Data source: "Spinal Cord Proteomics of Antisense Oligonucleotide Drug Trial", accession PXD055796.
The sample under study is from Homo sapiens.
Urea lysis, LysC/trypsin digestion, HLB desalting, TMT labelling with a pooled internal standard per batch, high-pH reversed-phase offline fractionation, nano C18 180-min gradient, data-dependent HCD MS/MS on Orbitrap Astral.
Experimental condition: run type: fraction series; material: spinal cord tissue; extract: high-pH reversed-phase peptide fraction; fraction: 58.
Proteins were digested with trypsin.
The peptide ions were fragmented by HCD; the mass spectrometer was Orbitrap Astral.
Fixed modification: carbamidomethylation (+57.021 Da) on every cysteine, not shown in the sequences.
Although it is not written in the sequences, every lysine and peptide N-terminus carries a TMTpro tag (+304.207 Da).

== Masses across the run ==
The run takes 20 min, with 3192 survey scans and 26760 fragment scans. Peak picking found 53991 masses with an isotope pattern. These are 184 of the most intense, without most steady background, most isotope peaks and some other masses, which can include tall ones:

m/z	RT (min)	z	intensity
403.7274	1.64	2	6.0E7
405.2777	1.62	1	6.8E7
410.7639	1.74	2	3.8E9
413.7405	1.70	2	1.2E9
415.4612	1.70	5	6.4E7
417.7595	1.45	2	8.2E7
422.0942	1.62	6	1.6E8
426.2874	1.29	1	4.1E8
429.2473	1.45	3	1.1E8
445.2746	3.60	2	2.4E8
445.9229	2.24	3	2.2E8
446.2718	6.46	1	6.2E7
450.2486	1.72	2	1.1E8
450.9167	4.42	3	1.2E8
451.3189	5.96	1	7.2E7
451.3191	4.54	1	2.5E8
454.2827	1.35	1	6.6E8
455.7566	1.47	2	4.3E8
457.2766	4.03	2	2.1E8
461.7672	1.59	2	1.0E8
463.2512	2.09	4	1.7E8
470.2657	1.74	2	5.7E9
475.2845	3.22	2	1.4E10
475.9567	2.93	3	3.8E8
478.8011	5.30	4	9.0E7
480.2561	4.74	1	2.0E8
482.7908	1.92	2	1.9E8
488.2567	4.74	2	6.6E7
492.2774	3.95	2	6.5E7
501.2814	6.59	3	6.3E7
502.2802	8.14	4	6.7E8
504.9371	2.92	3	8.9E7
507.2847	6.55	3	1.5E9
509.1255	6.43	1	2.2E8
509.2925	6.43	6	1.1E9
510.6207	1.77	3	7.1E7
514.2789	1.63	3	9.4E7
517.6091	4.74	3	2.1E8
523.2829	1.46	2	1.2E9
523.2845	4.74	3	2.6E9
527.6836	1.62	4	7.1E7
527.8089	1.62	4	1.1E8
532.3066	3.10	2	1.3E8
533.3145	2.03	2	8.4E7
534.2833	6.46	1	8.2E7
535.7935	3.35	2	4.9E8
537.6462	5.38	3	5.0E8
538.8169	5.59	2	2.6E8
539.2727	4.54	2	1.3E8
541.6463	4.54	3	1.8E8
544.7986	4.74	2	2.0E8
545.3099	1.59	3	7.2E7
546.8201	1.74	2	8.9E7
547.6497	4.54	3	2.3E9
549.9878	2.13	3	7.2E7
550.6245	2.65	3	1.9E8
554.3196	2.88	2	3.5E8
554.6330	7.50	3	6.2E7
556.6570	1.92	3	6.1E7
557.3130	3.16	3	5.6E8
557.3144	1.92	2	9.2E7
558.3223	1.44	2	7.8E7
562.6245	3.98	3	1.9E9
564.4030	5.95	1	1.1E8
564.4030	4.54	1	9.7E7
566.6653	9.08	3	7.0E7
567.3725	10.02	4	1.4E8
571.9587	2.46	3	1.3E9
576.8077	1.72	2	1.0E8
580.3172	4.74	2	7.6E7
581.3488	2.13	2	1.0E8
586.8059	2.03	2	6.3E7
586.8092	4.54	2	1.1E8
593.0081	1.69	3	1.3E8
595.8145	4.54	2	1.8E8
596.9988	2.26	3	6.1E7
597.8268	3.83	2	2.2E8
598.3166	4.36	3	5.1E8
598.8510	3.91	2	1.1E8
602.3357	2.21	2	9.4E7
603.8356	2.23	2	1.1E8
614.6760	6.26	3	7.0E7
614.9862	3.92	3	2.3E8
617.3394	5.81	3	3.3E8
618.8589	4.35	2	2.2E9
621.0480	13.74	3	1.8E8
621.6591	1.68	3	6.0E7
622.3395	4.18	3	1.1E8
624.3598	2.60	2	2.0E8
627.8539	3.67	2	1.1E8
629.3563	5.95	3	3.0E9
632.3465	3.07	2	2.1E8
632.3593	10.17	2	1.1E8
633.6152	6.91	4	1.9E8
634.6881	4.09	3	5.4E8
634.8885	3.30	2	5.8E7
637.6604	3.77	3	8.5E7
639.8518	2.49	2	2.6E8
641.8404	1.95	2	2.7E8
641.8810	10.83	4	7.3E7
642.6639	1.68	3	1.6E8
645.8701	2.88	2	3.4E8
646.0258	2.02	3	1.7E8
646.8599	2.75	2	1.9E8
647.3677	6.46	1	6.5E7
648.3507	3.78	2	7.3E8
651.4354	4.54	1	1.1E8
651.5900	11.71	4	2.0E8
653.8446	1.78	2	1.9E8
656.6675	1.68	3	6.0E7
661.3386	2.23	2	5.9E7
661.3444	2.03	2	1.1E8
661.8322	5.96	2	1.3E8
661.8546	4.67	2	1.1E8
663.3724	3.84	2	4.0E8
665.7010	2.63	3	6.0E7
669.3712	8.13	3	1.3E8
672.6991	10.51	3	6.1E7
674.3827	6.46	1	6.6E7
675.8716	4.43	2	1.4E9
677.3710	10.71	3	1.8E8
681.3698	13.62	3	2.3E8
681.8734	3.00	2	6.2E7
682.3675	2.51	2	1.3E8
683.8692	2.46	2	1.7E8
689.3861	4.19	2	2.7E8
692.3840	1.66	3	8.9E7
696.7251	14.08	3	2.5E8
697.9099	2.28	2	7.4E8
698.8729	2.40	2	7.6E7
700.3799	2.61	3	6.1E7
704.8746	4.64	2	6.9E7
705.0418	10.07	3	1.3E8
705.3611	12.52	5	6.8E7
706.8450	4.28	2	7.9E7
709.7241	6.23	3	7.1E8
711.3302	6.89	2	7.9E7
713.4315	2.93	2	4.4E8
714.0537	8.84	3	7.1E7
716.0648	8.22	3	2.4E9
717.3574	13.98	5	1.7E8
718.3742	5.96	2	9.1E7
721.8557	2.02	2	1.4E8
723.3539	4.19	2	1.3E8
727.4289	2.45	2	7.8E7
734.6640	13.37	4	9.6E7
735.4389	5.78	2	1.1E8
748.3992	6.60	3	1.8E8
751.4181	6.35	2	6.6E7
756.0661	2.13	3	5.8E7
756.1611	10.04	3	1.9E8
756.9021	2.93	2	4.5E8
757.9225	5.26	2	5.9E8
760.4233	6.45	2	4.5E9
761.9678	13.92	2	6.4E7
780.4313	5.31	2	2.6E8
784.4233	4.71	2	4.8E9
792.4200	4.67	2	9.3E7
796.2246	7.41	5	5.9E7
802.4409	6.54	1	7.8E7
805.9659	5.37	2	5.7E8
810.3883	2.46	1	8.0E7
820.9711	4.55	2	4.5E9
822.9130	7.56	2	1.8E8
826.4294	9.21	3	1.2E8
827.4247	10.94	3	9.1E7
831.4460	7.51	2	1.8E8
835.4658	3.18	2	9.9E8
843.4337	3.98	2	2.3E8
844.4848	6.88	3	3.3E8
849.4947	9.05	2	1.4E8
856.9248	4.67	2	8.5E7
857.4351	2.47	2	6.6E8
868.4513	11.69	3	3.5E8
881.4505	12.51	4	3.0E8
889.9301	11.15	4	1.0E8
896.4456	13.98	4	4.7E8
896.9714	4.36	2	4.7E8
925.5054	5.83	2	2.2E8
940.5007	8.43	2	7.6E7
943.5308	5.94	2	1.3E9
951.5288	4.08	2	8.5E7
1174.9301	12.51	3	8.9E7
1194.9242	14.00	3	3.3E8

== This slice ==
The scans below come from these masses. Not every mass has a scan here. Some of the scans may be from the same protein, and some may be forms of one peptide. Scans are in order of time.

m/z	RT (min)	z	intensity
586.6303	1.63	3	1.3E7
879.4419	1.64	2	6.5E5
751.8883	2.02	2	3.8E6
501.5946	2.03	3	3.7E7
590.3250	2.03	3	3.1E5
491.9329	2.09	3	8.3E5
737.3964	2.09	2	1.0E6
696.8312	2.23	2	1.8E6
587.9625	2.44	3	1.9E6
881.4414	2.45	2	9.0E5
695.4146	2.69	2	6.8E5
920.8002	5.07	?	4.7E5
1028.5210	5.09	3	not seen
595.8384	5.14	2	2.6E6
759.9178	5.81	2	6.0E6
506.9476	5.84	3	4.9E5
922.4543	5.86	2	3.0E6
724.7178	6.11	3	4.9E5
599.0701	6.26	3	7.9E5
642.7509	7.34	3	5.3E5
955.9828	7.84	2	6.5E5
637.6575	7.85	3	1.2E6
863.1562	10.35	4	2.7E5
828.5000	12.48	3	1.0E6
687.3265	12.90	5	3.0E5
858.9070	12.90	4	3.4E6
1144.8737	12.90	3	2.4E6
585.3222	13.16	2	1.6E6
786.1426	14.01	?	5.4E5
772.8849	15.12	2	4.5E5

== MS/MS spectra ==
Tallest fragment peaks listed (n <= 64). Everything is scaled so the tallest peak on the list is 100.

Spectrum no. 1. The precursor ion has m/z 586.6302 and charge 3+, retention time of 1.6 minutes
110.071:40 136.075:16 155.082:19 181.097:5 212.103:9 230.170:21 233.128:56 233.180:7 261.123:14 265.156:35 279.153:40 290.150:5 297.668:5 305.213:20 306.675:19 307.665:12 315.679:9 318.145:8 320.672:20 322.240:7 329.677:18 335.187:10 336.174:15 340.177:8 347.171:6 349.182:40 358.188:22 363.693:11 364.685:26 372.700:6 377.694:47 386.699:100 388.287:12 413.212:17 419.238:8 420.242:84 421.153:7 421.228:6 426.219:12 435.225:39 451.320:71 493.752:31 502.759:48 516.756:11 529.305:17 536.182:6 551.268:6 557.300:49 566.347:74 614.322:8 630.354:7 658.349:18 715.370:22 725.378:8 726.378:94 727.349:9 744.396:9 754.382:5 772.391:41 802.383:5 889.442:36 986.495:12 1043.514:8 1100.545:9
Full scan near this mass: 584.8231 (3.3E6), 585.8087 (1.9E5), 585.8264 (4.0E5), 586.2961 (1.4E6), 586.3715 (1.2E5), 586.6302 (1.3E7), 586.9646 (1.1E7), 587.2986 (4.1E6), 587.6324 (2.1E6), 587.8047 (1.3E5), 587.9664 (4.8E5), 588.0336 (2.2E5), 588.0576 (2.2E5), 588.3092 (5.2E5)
Assignments: {"y1": 451.320, "y2": 566.347, "y3": 726.378, "y3++": 363.693, "y4": 889.442, "y5": 986.495, "y5++": 493.752, "y6": 1043.514, "y7": 1100.545, "b1": 420.242, "b2": 557.300, "b2++": 279.153, "b3": 658.349, "b3++": 329.677, "b4": 715.370, "b4++": 358.188, "b5": 772.391, "b5++": 386.699, "b6++": 435.225, "b7++": 516.756, "b3-H2O++": 320.672, "b4-H2O++": 349.182, "b5-H2O": 754.382, "b5-H2O++": 377.694, "b6-H2O++": 426.219, "a2": 529.305, "a3": 630.354, "a5": 744.396, "internal-GP": 155.082, "internal-GGP": 212.103, "internal-PY-CO": 233.128, "internal-PY": 261.123, "internal-GPY": 318.145, "internal-PYC": 421.153, "internal-PYCD": 536.182, "imm. H": 110.071, "imm. Y": 136.075, "tag ion": 305.213}
Proposed peptide: DHTGGPYCDK, 0.99

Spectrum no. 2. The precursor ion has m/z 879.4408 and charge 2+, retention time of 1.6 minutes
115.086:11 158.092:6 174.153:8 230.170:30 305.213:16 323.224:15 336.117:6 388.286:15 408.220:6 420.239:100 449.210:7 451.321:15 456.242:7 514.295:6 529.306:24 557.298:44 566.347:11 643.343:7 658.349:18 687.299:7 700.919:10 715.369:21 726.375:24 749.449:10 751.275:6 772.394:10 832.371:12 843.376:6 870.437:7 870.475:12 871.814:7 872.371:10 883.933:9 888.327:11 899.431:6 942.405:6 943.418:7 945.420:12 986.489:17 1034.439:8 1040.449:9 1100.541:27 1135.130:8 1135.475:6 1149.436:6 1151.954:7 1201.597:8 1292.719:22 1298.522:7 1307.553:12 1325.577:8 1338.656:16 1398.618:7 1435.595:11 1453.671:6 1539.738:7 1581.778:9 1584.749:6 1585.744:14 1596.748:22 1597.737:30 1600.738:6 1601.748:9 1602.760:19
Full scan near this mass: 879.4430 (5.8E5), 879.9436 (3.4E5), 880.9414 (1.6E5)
Same neutral mass as scan 1, in a different charge state and at about the same time. The peaks in common include that scan's b3, b4, b5, y1, y2, y3, y5 and y7.
Assignments: {"y1": 451.321, "y2": 566.347, "y3": 726.375, "y5": 986.489, "y7": 1100.541, "y8": 1201.597, "y9": 1338.656, "b1": 420.239, "b2": 557.298, "b3": 658.349, "b4": 715.369, "b5": 772.394, "b9": 1307.553, "a2": 529.306, "p-H2O++": 870.437, "tag ion": 305.213}
Proposed peptide: DHTGGPYCDK, 0.99

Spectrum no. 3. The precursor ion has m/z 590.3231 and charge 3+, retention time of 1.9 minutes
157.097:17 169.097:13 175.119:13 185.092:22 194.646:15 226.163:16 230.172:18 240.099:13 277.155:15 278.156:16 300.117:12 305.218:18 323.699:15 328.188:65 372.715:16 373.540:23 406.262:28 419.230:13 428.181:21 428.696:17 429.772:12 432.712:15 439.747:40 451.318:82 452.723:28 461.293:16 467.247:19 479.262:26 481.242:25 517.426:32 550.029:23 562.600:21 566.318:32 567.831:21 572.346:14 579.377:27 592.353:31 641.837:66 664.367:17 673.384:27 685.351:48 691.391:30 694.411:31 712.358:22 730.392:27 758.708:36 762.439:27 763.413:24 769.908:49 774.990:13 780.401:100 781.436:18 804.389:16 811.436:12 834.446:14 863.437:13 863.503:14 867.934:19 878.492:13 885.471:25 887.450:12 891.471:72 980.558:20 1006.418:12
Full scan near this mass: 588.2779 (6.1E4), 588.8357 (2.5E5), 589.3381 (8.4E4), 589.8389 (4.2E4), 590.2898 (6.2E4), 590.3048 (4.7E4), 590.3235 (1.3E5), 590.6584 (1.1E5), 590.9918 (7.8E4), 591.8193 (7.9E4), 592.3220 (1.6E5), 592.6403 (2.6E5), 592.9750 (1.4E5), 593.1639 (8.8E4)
Assignments: {"y1": 451.318, "y1++": 226.163, "y2": 579.377, "y3": 694.411, "y4": 781.436, "y5": 878.492, "y5++": 439.747, "b1": 406.262, "b4": 691.391, "b5": 762.439, "b6": 891.471, "b4-H2O": 673.384, "internal-PSD": 300.117}
Proposed peptide: TPSTAEPSDQK, 0.99

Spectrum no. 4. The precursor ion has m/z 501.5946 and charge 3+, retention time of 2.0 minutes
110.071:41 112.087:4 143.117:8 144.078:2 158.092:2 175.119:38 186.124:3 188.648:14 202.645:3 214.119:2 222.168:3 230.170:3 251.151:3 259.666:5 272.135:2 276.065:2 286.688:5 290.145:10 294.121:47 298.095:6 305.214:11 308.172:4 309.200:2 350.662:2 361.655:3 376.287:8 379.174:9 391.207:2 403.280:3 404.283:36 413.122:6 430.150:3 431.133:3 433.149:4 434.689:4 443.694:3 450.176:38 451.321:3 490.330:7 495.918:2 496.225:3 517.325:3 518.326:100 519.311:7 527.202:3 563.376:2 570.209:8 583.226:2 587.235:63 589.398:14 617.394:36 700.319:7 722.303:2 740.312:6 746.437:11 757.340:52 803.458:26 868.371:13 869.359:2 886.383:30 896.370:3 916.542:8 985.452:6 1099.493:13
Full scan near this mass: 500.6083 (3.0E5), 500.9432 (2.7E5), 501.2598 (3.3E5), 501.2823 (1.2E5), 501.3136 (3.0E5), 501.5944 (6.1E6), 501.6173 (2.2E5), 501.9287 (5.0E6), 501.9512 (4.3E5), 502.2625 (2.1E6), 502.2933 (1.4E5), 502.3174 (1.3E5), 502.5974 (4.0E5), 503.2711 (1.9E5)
Assignments: {"y1": 175.119, "y2": 290.145, "y3": 450.176, "y4": 587.235, "y4++": 294.121, "y5": 700.319, "y5++": 350.662, "y6": 757.340, "y6++": 379.174, "y7": 886.383, "y7++": 443.694, "y8": 985.452, "y9": 1099.493, "b1": 404.283, "b2": 518.326, "b3": 617.394, "b4": 746.437, "b5": 803.458, "b6": 916.542, "y1-NH3": 158.092, "y2-H2O": 272.135, "y3-NH3": 433.149, "y4-NH3": 570.209, "y6-NH3": 740.312, "y7-H2O": 868.371, "y7-NH3": 869.359, "y7-H2O++": 434.689, "a1": 376.287, "a2": 490.330, "a3": 589.398, "p-NH3+++": 495.918, "internal-NV-CO": 186.124, "internal-NV": 214.119, "internal-IH": 251.151, "internal-CD": 276.065, "internal-HC": 298.095, "internal-GIH": 308.172, "internal-HCD": 413.122, "imm. H": 110.071, "imm. R-NH3": 112.087, "tag ion": 305.214}
Proposed peptide: VNVEGIHCDR, 0.99

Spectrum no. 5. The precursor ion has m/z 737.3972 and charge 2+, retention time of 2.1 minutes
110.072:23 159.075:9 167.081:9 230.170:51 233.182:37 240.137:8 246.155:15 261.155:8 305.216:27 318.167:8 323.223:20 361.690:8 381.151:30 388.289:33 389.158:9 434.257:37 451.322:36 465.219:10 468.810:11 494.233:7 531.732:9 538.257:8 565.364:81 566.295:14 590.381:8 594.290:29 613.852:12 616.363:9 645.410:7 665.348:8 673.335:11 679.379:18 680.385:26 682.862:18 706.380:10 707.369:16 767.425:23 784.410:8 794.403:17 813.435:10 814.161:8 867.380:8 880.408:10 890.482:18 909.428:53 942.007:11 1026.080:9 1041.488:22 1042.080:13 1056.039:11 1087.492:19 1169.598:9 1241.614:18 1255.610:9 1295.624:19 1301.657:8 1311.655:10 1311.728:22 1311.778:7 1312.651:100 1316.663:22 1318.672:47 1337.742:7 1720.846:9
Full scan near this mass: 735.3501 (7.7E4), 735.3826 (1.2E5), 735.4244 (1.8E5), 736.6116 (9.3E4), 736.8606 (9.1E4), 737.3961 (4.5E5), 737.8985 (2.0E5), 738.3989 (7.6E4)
Assignments: {"y1": 451.322, "y2": 565.364, "y3": 680.385, "y4": 767.425, "b1": 434.257, "b2": 594.290, "b3": 707.369, "b4": 794.403, "b5": 909.428, "a2": 566.295, "a3": 679.379, "tag ion": 305.216}
Proposed peptide: ECISDNK, 0.99

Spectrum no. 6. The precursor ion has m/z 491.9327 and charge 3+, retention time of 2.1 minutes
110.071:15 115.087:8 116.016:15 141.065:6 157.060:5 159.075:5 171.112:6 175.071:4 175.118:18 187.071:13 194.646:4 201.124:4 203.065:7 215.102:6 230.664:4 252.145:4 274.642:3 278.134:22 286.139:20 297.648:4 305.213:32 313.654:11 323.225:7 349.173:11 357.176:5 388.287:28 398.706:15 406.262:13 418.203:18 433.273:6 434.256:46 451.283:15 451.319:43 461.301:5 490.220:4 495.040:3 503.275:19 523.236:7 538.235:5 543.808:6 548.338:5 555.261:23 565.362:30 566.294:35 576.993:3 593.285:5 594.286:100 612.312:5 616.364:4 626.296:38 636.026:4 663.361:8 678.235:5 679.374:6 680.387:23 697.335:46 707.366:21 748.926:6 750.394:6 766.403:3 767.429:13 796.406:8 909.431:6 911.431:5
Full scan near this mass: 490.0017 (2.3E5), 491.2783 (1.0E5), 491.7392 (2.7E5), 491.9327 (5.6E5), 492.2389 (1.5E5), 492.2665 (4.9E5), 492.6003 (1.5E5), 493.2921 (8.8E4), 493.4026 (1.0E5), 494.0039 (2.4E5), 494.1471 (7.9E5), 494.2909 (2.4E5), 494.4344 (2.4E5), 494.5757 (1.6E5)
The same neutral mass as scan 5, in a different charge state and at about the same time. Shared peaks include that scan's b1, b2, b3, b5, y1, y2, y3 and y4.
Assignments: {"y1": 451.319, "y2": 565.362, "y3": 680.387, "y4": 767.429, "b1": 434.256, "b2": 594.286, "b3": 707.366, "b5": 909.431, "y2-NH3": 548.338, "y3-NH3": 663.361, "y4-NH3": 750.394, "a1": 406.262, "a2": 566.294, "a3": 679.374, "internal-SD-CO": 175.071, "internal-IS": 201.124, "internal-SD": 203.065, "tag ion": 305.213}
Proposed peptide: ECISDNK, 0.99

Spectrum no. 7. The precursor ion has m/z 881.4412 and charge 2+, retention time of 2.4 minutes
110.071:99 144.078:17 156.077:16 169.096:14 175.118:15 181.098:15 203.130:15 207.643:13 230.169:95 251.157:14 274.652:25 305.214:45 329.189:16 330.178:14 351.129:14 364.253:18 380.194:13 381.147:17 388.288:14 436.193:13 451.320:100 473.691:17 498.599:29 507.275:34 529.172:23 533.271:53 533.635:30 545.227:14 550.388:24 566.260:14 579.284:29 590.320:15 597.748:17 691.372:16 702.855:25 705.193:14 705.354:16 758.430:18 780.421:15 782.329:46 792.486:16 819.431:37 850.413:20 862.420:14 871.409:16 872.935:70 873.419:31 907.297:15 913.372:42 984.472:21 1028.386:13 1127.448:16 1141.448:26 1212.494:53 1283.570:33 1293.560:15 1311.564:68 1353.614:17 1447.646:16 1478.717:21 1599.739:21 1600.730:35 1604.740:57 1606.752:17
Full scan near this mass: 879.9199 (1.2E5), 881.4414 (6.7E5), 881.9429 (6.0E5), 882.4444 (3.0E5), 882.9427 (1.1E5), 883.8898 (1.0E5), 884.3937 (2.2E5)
Assignments: {"y1": 451.320, "y2": 550.388, "b2": 507.275, "b4": 782.329, "b5": 913.372, "b7": 1141.448, "b8": 1212.494, "b9": 1311.564, "y9-NH3": 1353.614, "b9-H2O": 1293.560, "a1": 364.253, "a9": 1283.570, "p-NH3++": 872.935, "tag ion": 305.214}
Proposed peptide: SDCDMNNAVK, 0.99

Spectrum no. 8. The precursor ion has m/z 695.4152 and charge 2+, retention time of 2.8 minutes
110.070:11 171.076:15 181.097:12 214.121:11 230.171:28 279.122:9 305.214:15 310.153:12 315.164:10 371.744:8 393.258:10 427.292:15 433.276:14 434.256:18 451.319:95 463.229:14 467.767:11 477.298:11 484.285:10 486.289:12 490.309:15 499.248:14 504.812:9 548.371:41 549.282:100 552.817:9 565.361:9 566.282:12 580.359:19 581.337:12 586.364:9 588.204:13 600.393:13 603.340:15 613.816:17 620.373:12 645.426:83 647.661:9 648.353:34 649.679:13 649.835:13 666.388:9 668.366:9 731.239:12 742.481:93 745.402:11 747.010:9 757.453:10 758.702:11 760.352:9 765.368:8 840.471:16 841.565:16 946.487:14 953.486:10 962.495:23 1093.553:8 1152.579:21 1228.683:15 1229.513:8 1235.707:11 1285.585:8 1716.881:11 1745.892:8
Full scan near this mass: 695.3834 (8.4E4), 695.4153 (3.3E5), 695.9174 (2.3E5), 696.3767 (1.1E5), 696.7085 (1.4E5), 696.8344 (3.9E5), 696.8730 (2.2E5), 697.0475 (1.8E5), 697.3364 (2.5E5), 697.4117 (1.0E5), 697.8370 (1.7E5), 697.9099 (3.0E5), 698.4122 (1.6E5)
Assignments: {"y1": 451.319, "y2": 548.371, "y3": 645.426, "y4": 742.481, "y4++": 371.744, "b1": 434.256, "b2": 549.282, "b3": 648.353, "b4": 745.402, "tag ion": 305.214}
Proposed peptide: EDVPPPK, 0.99

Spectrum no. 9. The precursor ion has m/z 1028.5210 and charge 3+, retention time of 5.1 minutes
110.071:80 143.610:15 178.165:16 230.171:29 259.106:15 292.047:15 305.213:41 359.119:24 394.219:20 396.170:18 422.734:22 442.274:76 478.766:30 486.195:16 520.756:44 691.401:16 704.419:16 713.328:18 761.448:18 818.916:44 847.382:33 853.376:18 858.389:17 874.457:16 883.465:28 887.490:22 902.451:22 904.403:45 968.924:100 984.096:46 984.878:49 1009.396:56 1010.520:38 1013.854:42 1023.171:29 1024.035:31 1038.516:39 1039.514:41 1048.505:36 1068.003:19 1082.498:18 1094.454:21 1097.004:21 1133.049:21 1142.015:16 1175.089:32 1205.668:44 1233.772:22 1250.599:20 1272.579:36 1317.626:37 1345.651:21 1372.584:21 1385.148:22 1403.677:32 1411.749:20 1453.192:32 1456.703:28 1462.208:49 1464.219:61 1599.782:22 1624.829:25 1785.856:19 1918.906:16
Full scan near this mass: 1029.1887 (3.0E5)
Assignments: {"b1": 442.274, "b11++": 847.382, "b12++": 904.403, "b13++": 968.924, "imm. H": 110.071, "tag ion": 305.213}
Proposed peptide: HIDCAHVYQNENEVGVAIQEK with a sodium ion in place of a proton (+21.982 Da); the site is not settled, 0.40

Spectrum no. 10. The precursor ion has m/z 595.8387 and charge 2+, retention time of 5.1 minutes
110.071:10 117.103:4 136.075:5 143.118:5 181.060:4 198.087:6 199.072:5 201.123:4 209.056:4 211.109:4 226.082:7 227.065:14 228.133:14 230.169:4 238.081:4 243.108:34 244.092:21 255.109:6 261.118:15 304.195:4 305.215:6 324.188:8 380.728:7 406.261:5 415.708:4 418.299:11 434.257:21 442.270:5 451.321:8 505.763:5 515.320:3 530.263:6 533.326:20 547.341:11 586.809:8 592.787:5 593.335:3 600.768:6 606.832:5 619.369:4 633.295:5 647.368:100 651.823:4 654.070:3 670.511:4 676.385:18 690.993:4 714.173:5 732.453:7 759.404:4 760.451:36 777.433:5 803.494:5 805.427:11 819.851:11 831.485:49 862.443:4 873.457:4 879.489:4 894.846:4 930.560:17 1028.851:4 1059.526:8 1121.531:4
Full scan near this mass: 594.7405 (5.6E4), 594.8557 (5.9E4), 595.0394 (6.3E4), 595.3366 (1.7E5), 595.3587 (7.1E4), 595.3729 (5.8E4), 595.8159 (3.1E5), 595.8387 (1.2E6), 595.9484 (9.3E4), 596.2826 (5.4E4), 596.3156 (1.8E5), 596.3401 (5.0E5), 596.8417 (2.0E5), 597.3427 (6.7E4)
Assignments: {"y2": 261.118, "b1": 434.257, "b2": 533.326, "b3": 647.368, "b4": 760.451, "b5": 831.485, "b6": 930.560, "y2-H2O": 243.108, "y2-NH3": 244.092, "b2-H2O": 515.320, "a1": 406.261, "a3": 619.369, "a4": 732.453, "a5": 803.494, "internal-NL": 228.133, "tag ion": 305.215}
Proposed peptide: EVNLAVQN, 0.99

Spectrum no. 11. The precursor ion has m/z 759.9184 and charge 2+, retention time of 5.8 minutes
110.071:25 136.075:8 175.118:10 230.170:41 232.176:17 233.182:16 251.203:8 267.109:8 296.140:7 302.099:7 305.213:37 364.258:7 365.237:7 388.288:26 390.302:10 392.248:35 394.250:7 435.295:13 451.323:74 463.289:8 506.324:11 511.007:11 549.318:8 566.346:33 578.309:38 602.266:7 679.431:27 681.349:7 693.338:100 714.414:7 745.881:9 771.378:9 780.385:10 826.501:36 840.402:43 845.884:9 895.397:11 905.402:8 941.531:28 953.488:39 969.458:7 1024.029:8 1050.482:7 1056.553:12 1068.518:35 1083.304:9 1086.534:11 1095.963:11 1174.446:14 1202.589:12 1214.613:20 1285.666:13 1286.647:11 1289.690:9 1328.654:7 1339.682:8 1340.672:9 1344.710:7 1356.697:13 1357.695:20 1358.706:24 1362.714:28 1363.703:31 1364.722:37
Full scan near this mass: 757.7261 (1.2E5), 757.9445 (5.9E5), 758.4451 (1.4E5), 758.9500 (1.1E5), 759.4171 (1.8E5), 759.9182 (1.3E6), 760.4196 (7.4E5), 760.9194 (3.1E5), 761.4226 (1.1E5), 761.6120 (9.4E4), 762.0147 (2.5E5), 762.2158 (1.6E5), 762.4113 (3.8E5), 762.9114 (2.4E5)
Assignments: {"y1": 451.323, "y2": 566.346, "y3": 679.431, "y4": 826.501, "y5": 941.531, "y6": 1056.553, "b1": 392.248, "b2": 463.289, "b3": 578.309, "b4": 693.338, "b5": 840.402, "b6": 953.488, "b7": 1068.518, "y2-NH3": 549.318, "a1": 364.258, "a2": 435.295, "internal-ADD": 302.099, "tag ion": 305.213}
Proposed peptide: SADDFIDK, 0.99

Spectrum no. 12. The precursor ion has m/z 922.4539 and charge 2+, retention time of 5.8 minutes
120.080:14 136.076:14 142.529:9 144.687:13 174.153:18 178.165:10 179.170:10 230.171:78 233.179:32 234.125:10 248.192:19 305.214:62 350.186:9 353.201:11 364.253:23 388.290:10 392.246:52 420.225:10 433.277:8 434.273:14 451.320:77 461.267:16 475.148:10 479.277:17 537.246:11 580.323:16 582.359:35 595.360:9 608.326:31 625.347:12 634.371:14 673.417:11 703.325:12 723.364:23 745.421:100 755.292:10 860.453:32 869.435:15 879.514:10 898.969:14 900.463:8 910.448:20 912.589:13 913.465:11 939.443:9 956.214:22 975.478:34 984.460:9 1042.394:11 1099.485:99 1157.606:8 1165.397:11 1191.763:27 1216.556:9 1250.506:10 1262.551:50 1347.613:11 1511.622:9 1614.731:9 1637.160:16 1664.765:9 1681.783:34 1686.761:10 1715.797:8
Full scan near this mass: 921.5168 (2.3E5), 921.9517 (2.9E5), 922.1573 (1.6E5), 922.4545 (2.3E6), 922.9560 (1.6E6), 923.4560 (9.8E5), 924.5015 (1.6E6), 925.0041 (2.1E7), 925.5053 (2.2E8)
Assignments: {"y6": 745.421, "y7": 860.453, "b7": 984.460, "b8": 1099.485, "p-H2O++": 913.465, "imm. F": 120.080, "tag ion": 305.214}
Proposed peptide: GTDSGDFDTLENLR, 0.45 or GTDSGFDDTLENLR, 0.15

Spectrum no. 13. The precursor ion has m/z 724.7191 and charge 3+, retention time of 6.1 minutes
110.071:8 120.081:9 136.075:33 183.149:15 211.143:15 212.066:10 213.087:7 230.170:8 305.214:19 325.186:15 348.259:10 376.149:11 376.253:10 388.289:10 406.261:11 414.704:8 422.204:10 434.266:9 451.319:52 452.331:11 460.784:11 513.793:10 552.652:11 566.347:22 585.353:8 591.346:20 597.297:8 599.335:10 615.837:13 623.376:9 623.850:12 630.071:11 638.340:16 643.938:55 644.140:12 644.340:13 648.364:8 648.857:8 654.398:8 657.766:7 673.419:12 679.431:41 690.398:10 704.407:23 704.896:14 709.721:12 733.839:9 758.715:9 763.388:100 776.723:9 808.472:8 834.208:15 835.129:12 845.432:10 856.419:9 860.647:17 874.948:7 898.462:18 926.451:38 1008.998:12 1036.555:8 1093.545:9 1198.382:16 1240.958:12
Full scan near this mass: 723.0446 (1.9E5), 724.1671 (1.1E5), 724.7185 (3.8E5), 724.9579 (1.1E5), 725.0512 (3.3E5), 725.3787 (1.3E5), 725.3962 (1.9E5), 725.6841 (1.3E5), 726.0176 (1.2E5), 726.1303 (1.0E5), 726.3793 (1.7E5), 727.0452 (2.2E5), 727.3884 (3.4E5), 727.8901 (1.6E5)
Assignments: {"y1": 451.319, "y2": 566.347, "y3": 679.431, "y4": 808.472, "y6": 1036.555, "y8++": 623.850, "b1": 406.261, "b3": 591.346, "b4": 648.364, "b5": 763.388, "b6": 926.451, "y13-H2O++": 874.948, "a6": 898.462, "internal-PLN": 325.186, "internal-DYP": 376.149, "imm. Y": 136.075, "tag ion": 305.214}
Proposed peptide: TGQGDYPLNNELDK, 0.99

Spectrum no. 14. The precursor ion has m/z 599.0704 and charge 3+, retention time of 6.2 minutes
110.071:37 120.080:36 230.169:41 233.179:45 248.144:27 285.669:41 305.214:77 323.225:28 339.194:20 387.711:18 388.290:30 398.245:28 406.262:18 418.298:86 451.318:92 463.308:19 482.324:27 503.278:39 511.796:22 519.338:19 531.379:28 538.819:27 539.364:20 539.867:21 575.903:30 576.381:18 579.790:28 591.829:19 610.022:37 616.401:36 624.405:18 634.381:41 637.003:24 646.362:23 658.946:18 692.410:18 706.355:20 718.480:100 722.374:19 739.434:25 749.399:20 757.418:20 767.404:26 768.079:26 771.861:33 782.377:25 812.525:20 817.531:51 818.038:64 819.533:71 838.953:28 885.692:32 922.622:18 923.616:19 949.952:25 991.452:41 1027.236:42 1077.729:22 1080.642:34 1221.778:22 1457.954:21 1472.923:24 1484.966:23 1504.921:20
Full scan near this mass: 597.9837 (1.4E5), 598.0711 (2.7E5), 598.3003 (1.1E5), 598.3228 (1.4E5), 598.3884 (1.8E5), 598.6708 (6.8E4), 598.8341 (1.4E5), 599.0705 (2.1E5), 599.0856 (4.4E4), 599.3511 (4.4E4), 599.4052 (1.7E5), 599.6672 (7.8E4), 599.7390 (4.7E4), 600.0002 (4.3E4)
Assignments: {"y1": 451.318, "y4": 718.480, "y5++": 575.903, "b1": 418.298, "b2": 531.379, "b4": 1077.729, "b4++": 539.364, "b6++": 616.401, "y6-NH3++": 624.405, "tag ion": 305.214, "b4++ isotope": 539.867}
Proposed peptide: ILNKPGLK, 0.80 or LLNKPGLK, 0.20

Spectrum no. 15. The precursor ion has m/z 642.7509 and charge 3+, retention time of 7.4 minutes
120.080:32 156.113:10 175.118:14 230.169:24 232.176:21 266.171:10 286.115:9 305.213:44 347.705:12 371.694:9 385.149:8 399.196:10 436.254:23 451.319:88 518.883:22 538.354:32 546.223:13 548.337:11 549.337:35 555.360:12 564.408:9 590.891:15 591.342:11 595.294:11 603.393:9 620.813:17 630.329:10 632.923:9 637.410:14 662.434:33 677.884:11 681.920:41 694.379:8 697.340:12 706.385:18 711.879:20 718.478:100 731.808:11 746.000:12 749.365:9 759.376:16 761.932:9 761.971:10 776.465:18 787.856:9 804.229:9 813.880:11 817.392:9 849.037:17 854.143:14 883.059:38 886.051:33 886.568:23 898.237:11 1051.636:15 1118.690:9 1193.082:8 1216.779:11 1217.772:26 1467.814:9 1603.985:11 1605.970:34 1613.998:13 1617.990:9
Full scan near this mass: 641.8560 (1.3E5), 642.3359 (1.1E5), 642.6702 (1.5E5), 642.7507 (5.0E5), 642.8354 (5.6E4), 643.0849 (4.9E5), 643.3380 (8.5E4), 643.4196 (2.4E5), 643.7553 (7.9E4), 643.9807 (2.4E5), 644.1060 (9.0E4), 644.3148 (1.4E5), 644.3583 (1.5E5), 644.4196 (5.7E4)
Assignments: {"y1": 451.319, "y2": 564.408, "y4": 718.478, "y6++": 632.923, "y8++": 746.000, "b1": 436.254, "b2": 549.337, "b3": 662.434, "b4": 776.465, "b7++": 681.920, "tag ion": 305.213}
Proposed peptide: MILNKPGLK, 0.99

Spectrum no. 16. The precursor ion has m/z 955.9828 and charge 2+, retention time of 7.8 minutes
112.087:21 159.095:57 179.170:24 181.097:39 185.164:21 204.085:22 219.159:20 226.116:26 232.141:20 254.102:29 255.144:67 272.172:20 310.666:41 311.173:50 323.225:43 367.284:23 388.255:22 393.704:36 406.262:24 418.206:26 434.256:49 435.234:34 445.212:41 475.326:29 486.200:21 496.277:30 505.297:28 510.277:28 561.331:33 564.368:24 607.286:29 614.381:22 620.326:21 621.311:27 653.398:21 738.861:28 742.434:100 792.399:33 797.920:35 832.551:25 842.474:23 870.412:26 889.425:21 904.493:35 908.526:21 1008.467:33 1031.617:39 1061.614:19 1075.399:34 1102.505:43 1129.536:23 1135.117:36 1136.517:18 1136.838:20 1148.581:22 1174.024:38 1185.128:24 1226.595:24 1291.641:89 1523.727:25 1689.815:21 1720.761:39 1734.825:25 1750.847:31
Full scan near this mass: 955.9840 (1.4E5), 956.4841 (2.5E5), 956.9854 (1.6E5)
Assignments: {"y2": 272.172, "y3": 435.234, "y4": 621.311, "y11": 1291.641, "b1": 434.256, "b2": 505.297, "b3": 620.326, "b8": 1148.581, "y2-NH3": 255.144, "y3-NH3": 418.206, "b6-H2O": 889.425, "a1": 406.262, "imm. R-NH3": 112.087}
Proposed peptide: EADAESLQAAWYPR, 0.99

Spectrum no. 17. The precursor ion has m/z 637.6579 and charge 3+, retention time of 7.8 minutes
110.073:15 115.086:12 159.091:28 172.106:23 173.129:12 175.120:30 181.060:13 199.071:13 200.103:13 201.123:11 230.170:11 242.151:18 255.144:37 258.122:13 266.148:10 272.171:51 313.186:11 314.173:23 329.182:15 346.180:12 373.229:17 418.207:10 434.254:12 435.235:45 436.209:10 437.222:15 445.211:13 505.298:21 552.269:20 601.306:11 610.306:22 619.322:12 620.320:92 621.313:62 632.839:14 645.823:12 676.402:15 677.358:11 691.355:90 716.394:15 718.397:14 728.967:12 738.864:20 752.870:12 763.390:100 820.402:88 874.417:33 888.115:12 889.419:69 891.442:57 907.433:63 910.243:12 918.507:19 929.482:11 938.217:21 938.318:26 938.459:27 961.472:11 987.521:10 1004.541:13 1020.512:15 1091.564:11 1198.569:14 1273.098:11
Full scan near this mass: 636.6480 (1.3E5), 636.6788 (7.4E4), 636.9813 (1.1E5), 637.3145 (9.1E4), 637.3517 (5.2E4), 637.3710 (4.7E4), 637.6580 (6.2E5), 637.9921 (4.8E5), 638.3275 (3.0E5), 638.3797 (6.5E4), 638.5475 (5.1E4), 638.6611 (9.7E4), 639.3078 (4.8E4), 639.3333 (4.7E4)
The same neutral mass as scan 16, in a different charge state and at about the same time. The peaks in common include scan 16's b1, b2, b3, y2, y3 and y4.
Assignments: {"y1": 175.120, "y2": 272.171, "y3": 435.235, "y4": 621.313, "y6": 763.390, "y7": 891.442, "y8": 1004.541, "y9": 1091.564, "b1": 434.254, "b2": 505.298, "b3": 620.320, "b4": 691.355, "b5": 820.402, "b6": 907.433, "b7": 1020.512, "y2-NH3": 255.144, "y3-NH3": 418.207, "y7-NH3": 874.417, "y8-NH3": 987.521, "b6-H2O": 889.419, "internal-QA-CO": 172.106, "internal-SL-CO": 173.129, "internal-QA": 200.103, "internal-SL": 201.123, "internal-LQ": 242.151, "internal-AW": 258.122, "internal-LQA": 313.186, "internal-SLQ": 329.182, "imm. W": 159.091}
Proposed peptide: EADAESLQAAWYPR, 0.99

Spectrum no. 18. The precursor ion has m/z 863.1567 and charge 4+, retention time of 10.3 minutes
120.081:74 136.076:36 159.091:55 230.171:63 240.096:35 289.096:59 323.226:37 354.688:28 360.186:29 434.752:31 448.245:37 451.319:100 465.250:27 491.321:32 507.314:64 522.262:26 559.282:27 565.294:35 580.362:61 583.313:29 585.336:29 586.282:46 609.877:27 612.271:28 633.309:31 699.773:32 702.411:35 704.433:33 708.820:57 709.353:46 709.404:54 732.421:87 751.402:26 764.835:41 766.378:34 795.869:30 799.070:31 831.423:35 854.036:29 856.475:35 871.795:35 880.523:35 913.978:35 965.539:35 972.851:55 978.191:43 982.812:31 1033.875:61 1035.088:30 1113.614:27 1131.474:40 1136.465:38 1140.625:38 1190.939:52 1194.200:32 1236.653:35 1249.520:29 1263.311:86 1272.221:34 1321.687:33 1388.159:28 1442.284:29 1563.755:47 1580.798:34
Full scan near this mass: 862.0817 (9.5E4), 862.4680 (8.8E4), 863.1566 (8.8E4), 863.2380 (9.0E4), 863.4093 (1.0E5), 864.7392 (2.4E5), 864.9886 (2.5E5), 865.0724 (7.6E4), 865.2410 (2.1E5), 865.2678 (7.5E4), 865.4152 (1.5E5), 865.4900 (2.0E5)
Assignments: {"y1": 451.319, "y2": 580.362, "y3": 709.404, "y4": 856.475, "b2": 507.314, "b4": 732.421, "imm. F": 120.081, "imm. Y": 136.076}
Proposed peptide: TTPQYM[+15.9949]ENMEQVFEQCQQFEEK at M+1, 0.80 or TTPQYMENM[+15.9949]EQVFEQCQQFEEK at M+1, 0.10

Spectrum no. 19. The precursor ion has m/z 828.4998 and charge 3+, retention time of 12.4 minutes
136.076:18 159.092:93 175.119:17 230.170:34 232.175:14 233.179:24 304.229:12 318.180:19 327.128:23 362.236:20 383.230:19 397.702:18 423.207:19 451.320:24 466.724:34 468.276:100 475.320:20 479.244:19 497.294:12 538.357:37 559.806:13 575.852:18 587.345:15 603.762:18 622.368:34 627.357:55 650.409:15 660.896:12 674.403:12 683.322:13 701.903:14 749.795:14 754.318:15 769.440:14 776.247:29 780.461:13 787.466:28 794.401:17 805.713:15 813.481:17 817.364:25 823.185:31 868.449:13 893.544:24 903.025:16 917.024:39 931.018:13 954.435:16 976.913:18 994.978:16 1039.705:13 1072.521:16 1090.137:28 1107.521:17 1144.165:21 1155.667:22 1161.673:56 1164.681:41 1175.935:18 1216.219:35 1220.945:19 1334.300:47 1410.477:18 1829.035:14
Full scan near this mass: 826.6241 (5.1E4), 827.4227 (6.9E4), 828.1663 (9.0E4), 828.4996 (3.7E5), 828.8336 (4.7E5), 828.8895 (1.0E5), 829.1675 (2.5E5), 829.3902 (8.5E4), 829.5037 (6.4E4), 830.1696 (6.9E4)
Assignments: {"y1": 451.320, "y2": 538.357, "b1": 362.236, "b2": 475.320, "b5": 780.461, "b6": 893.544, "b8++": 575.852, "b15++": 917.024, "y12-NH3++": 787.466, "b11-NH3++": 701.903}
Proposed peptide: GLFSAITRPTAVNSLISK, 0.90

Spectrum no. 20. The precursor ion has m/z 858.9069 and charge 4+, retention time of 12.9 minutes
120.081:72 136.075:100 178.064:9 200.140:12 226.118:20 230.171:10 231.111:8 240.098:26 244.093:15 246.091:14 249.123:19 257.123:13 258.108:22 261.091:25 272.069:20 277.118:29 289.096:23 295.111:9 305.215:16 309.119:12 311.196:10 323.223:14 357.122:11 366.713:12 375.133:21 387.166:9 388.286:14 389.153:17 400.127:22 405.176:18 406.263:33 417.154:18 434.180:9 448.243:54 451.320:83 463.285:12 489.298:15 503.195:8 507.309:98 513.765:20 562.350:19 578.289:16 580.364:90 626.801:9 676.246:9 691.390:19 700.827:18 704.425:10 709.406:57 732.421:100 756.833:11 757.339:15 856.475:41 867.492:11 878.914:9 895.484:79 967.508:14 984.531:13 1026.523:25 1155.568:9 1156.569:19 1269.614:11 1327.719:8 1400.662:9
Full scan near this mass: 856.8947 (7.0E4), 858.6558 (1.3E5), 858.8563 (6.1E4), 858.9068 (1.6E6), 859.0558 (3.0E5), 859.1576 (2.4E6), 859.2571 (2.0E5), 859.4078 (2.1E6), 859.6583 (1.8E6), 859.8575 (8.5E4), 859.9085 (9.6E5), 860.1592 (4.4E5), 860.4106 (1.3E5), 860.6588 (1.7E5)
Assignments: {"y1": 451.320, "y2": 580.364, "y3": 709.406, "y4": 856.475, "y5": 984.531, "b1": 406.263, "b2": 507.309, "b4": 732.421, "b5": 895.484, "b6": 1026.523, "b7": 1155.568, "b8": 1269.614, "b9": 1400.662, "y2-H2O": 562.350, "y3-H2O": 691.390, "y5-NH3": 967.508, "b2-H2O": 489.298, "a4": 704.425, "a5": 867.492, "internal-PQ": 226.118, "internal-EQ-H2O": 240.098, "internal-EN": 244.093, "internal-NM": 246.091, "internal-FE-CO": 249.123, "internal-QQ": 257.123, "internal-EQ": 258.108, "internal-ME": 261.091, "internal-FE": 277.118, "internal-QC": 289.096, "internal-YM": 295.111, "internal-MEN-H2O": 357.122, "internal-MEN": 375.133, "internal-FEQ-H2O": 387.166, "internal-FEQ": 405.176, "internal-QCQ": 417.154, "internal-NMEQ": 503.195, "imm. F": 120.081, "imm. Y": 136.075, "tag ion": 305.215}
Proposed peptide: TTPQYMENMEQVFEQCQQFEEK, 0.99

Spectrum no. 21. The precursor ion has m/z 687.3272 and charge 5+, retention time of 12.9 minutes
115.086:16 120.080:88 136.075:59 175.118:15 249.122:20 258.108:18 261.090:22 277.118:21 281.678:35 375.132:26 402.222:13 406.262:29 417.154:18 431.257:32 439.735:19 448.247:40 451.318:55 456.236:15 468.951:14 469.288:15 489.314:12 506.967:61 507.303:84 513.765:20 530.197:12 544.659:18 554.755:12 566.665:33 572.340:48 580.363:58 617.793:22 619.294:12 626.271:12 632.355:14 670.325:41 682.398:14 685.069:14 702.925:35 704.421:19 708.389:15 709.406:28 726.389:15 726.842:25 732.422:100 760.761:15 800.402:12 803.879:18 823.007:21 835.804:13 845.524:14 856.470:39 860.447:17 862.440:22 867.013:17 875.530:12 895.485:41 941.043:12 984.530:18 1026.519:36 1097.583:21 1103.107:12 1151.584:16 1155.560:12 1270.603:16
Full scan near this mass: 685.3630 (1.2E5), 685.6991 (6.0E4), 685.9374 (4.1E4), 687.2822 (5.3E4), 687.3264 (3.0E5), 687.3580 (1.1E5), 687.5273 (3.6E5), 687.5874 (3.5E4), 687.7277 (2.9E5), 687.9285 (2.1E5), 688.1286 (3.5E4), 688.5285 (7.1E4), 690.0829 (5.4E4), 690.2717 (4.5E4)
Same neutral mass as scan 20, in a different charge state and at about the same time. Shared peaks include that scan's b5, b6, b7, y1, y2, y3, y4 and y5.
Assignments: {"y1": 451.318, "y2": 580.363, "y3": 709.406, "y4": 856.470, "y5": 984.530, "b1": 406.262, "b2": 507.303, "b4": 732.422, "b5": 895.485, "b6": 1026.519, "b7": 1155.560, "y2-H2O++": 281.678, "a4": 704.421, "internal-FE-CO": 249.122, "internal-EQ": 258.108, "internal-ME": 261.090, "internal-FE": 277.118, "internal-MEN": 375.132, "internal-QCQ": 417.154, "imm. F": 120.080, "imm. Y": 136.075}
Proposed peptide: TTPQYMENMEQVFEQCQQFEEK, 0.99

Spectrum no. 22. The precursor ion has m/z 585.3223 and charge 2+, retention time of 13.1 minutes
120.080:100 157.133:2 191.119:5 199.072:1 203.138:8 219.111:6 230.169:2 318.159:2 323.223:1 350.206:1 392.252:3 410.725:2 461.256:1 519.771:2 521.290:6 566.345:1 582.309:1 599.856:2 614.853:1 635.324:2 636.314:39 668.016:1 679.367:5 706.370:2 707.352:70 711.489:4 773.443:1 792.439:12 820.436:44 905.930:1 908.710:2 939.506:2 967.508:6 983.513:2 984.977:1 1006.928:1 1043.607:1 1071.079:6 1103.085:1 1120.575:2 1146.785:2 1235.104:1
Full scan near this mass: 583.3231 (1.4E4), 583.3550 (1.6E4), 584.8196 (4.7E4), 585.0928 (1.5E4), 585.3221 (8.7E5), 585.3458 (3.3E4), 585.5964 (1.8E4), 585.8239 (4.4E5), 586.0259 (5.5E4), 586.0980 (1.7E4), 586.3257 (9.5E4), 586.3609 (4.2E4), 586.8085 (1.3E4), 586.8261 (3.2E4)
Assignments: {"y2": 203.138, "y3": 350.206, "b1": 392.252, "b2": 521.290, "b3": 636.314, "b4": 707.352, "b5": 820.436, "b6": 967.508, "a5": 792.439, "a6": 939.506, "internal-FA-CO": 191.119, "internal-FA": 219.111, "imm. F": 120.080}
Proposed peptide: SEDALFAL, 0.99

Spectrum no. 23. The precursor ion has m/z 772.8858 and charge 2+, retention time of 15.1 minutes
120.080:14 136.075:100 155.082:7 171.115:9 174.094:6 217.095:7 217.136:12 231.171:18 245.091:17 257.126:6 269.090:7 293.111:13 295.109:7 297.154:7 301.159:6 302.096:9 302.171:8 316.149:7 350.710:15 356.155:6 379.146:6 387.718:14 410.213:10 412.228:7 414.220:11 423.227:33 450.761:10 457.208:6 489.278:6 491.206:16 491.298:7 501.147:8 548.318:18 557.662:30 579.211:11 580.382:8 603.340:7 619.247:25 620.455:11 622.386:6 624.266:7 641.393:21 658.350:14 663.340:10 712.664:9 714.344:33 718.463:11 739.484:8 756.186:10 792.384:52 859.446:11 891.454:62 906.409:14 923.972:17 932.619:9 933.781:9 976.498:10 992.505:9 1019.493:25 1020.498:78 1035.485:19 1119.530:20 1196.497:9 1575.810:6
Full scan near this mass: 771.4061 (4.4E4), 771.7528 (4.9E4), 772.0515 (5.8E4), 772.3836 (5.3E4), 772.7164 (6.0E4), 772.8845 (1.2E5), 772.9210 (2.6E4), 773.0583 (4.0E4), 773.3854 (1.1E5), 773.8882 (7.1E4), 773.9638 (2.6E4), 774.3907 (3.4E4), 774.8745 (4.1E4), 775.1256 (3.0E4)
Assignments: {"y2": 231.171, "b1": 491.298, "b2": 548.318, "b3": 663.340, "b4": 792.384, "b5": 891.454, "b6": 1020.498, "a6": 992.505, "imm. Y": 136.075}
Proposed peptide: WGDEVEYMLV, 0.99

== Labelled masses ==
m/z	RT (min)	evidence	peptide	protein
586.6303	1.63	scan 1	DHTGGPYCDK	LAMA2
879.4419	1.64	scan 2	DHTGGPYCDK	LAMA2
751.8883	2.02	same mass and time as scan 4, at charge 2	VNVEGIHCDR	LAMA2
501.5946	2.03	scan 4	VNVEGIHCDR	LAMA2
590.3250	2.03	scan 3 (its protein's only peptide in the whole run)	TPSTAEPSDQK	MAP2 (rests on one peptide)
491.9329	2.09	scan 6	ECISDNK	MACF1
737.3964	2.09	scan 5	ECISDNK	MACF1
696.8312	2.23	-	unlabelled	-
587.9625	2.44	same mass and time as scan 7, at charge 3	SDCDMNNAVK	ALDH9A1
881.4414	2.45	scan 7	SDCDMNNAVK	ALDH9A1
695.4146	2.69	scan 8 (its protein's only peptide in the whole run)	EDVPPPK	CXADR (rests on one peptide)
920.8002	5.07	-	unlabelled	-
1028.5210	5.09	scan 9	HIDCAHVYQNENEVGVAIQEK plus a sodium ion in place of a proton (+21.982 Da), site not determined (only a guess)	AKR1B1, if the peptide is right
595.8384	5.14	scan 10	EVNLAVQN	ALDH9A1
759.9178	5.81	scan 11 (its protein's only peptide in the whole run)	SADDFIDK	NCKAP1 (rests on one peptide)
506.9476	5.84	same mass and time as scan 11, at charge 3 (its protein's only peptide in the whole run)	SADDFIDK	NCKAP1 (rests on one peptide)
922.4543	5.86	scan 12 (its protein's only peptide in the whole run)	GTDSGDFDTLENLR (only a guess)	MUC5AC, if the peptide is right (rests on one peptide)
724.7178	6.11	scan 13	TGQGDYPLNNELDK	UFL1
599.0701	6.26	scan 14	ILNKPGLK (I or L uncertain)	AKR1B1 (or a close relative)
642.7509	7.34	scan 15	MILNKPGLK	AKR1B1 (or a close relative)
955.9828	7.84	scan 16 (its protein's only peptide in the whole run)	EADAESLQAAWYPR	NUDT18 (rests on one peptide)
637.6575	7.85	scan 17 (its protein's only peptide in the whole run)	EADAESLQAAWYPR	NUDT18 (rests on one peptide)
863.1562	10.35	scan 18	TTPQYM[+15.9949]ENMEQVFEQCQQFEEK at M+1 (site uncertain)	PACSIN1
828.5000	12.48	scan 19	GLFSAITRPTAVNSLISK	UFL1
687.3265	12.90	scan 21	TTPQYMENMEQVFEQCQQFEEK	PACSIN1
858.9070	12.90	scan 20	TTPQYMENMEQVFEQCQQFEEK	PACSIN1
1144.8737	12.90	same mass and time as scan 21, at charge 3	TTPQYMENMEQVFEQCQQFEEK	PACSIN1
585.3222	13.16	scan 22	SEDALFAL	TOM1L2
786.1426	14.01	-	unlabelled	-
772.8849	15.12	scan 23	WGDEVEYMLV	GCLC

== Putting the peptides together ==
- Scans 1, 2 and 4: 2 peptides of Laminin subunit alpha-2 (LAMA2, P24043). These scans cover residues 778-787 and 1138-1147 of its 3122 residues.
- Scans 7 and 10: 2 peptides of 4-trimethylaminobutyraldehyde dehydrogenase (ALDH9A1, P49189). These scans cover residues 50-57 and 265-274 of its 494 residues.
- Scans 13 and 19: 2 peptides of E3 UFM1-protein ligase 1 (UFL1, O94874). These scans cover residues 192-209 and 746-759 of its 794 residues.
- Scans 14 and 15: 2 peptides of Aldo-keto reductase family 1 member B1 (AKR1B1, P15121). These scans cover residues 169-177 of its 316 residues. Each could also come from a close relative. Scan 9 may belong here too.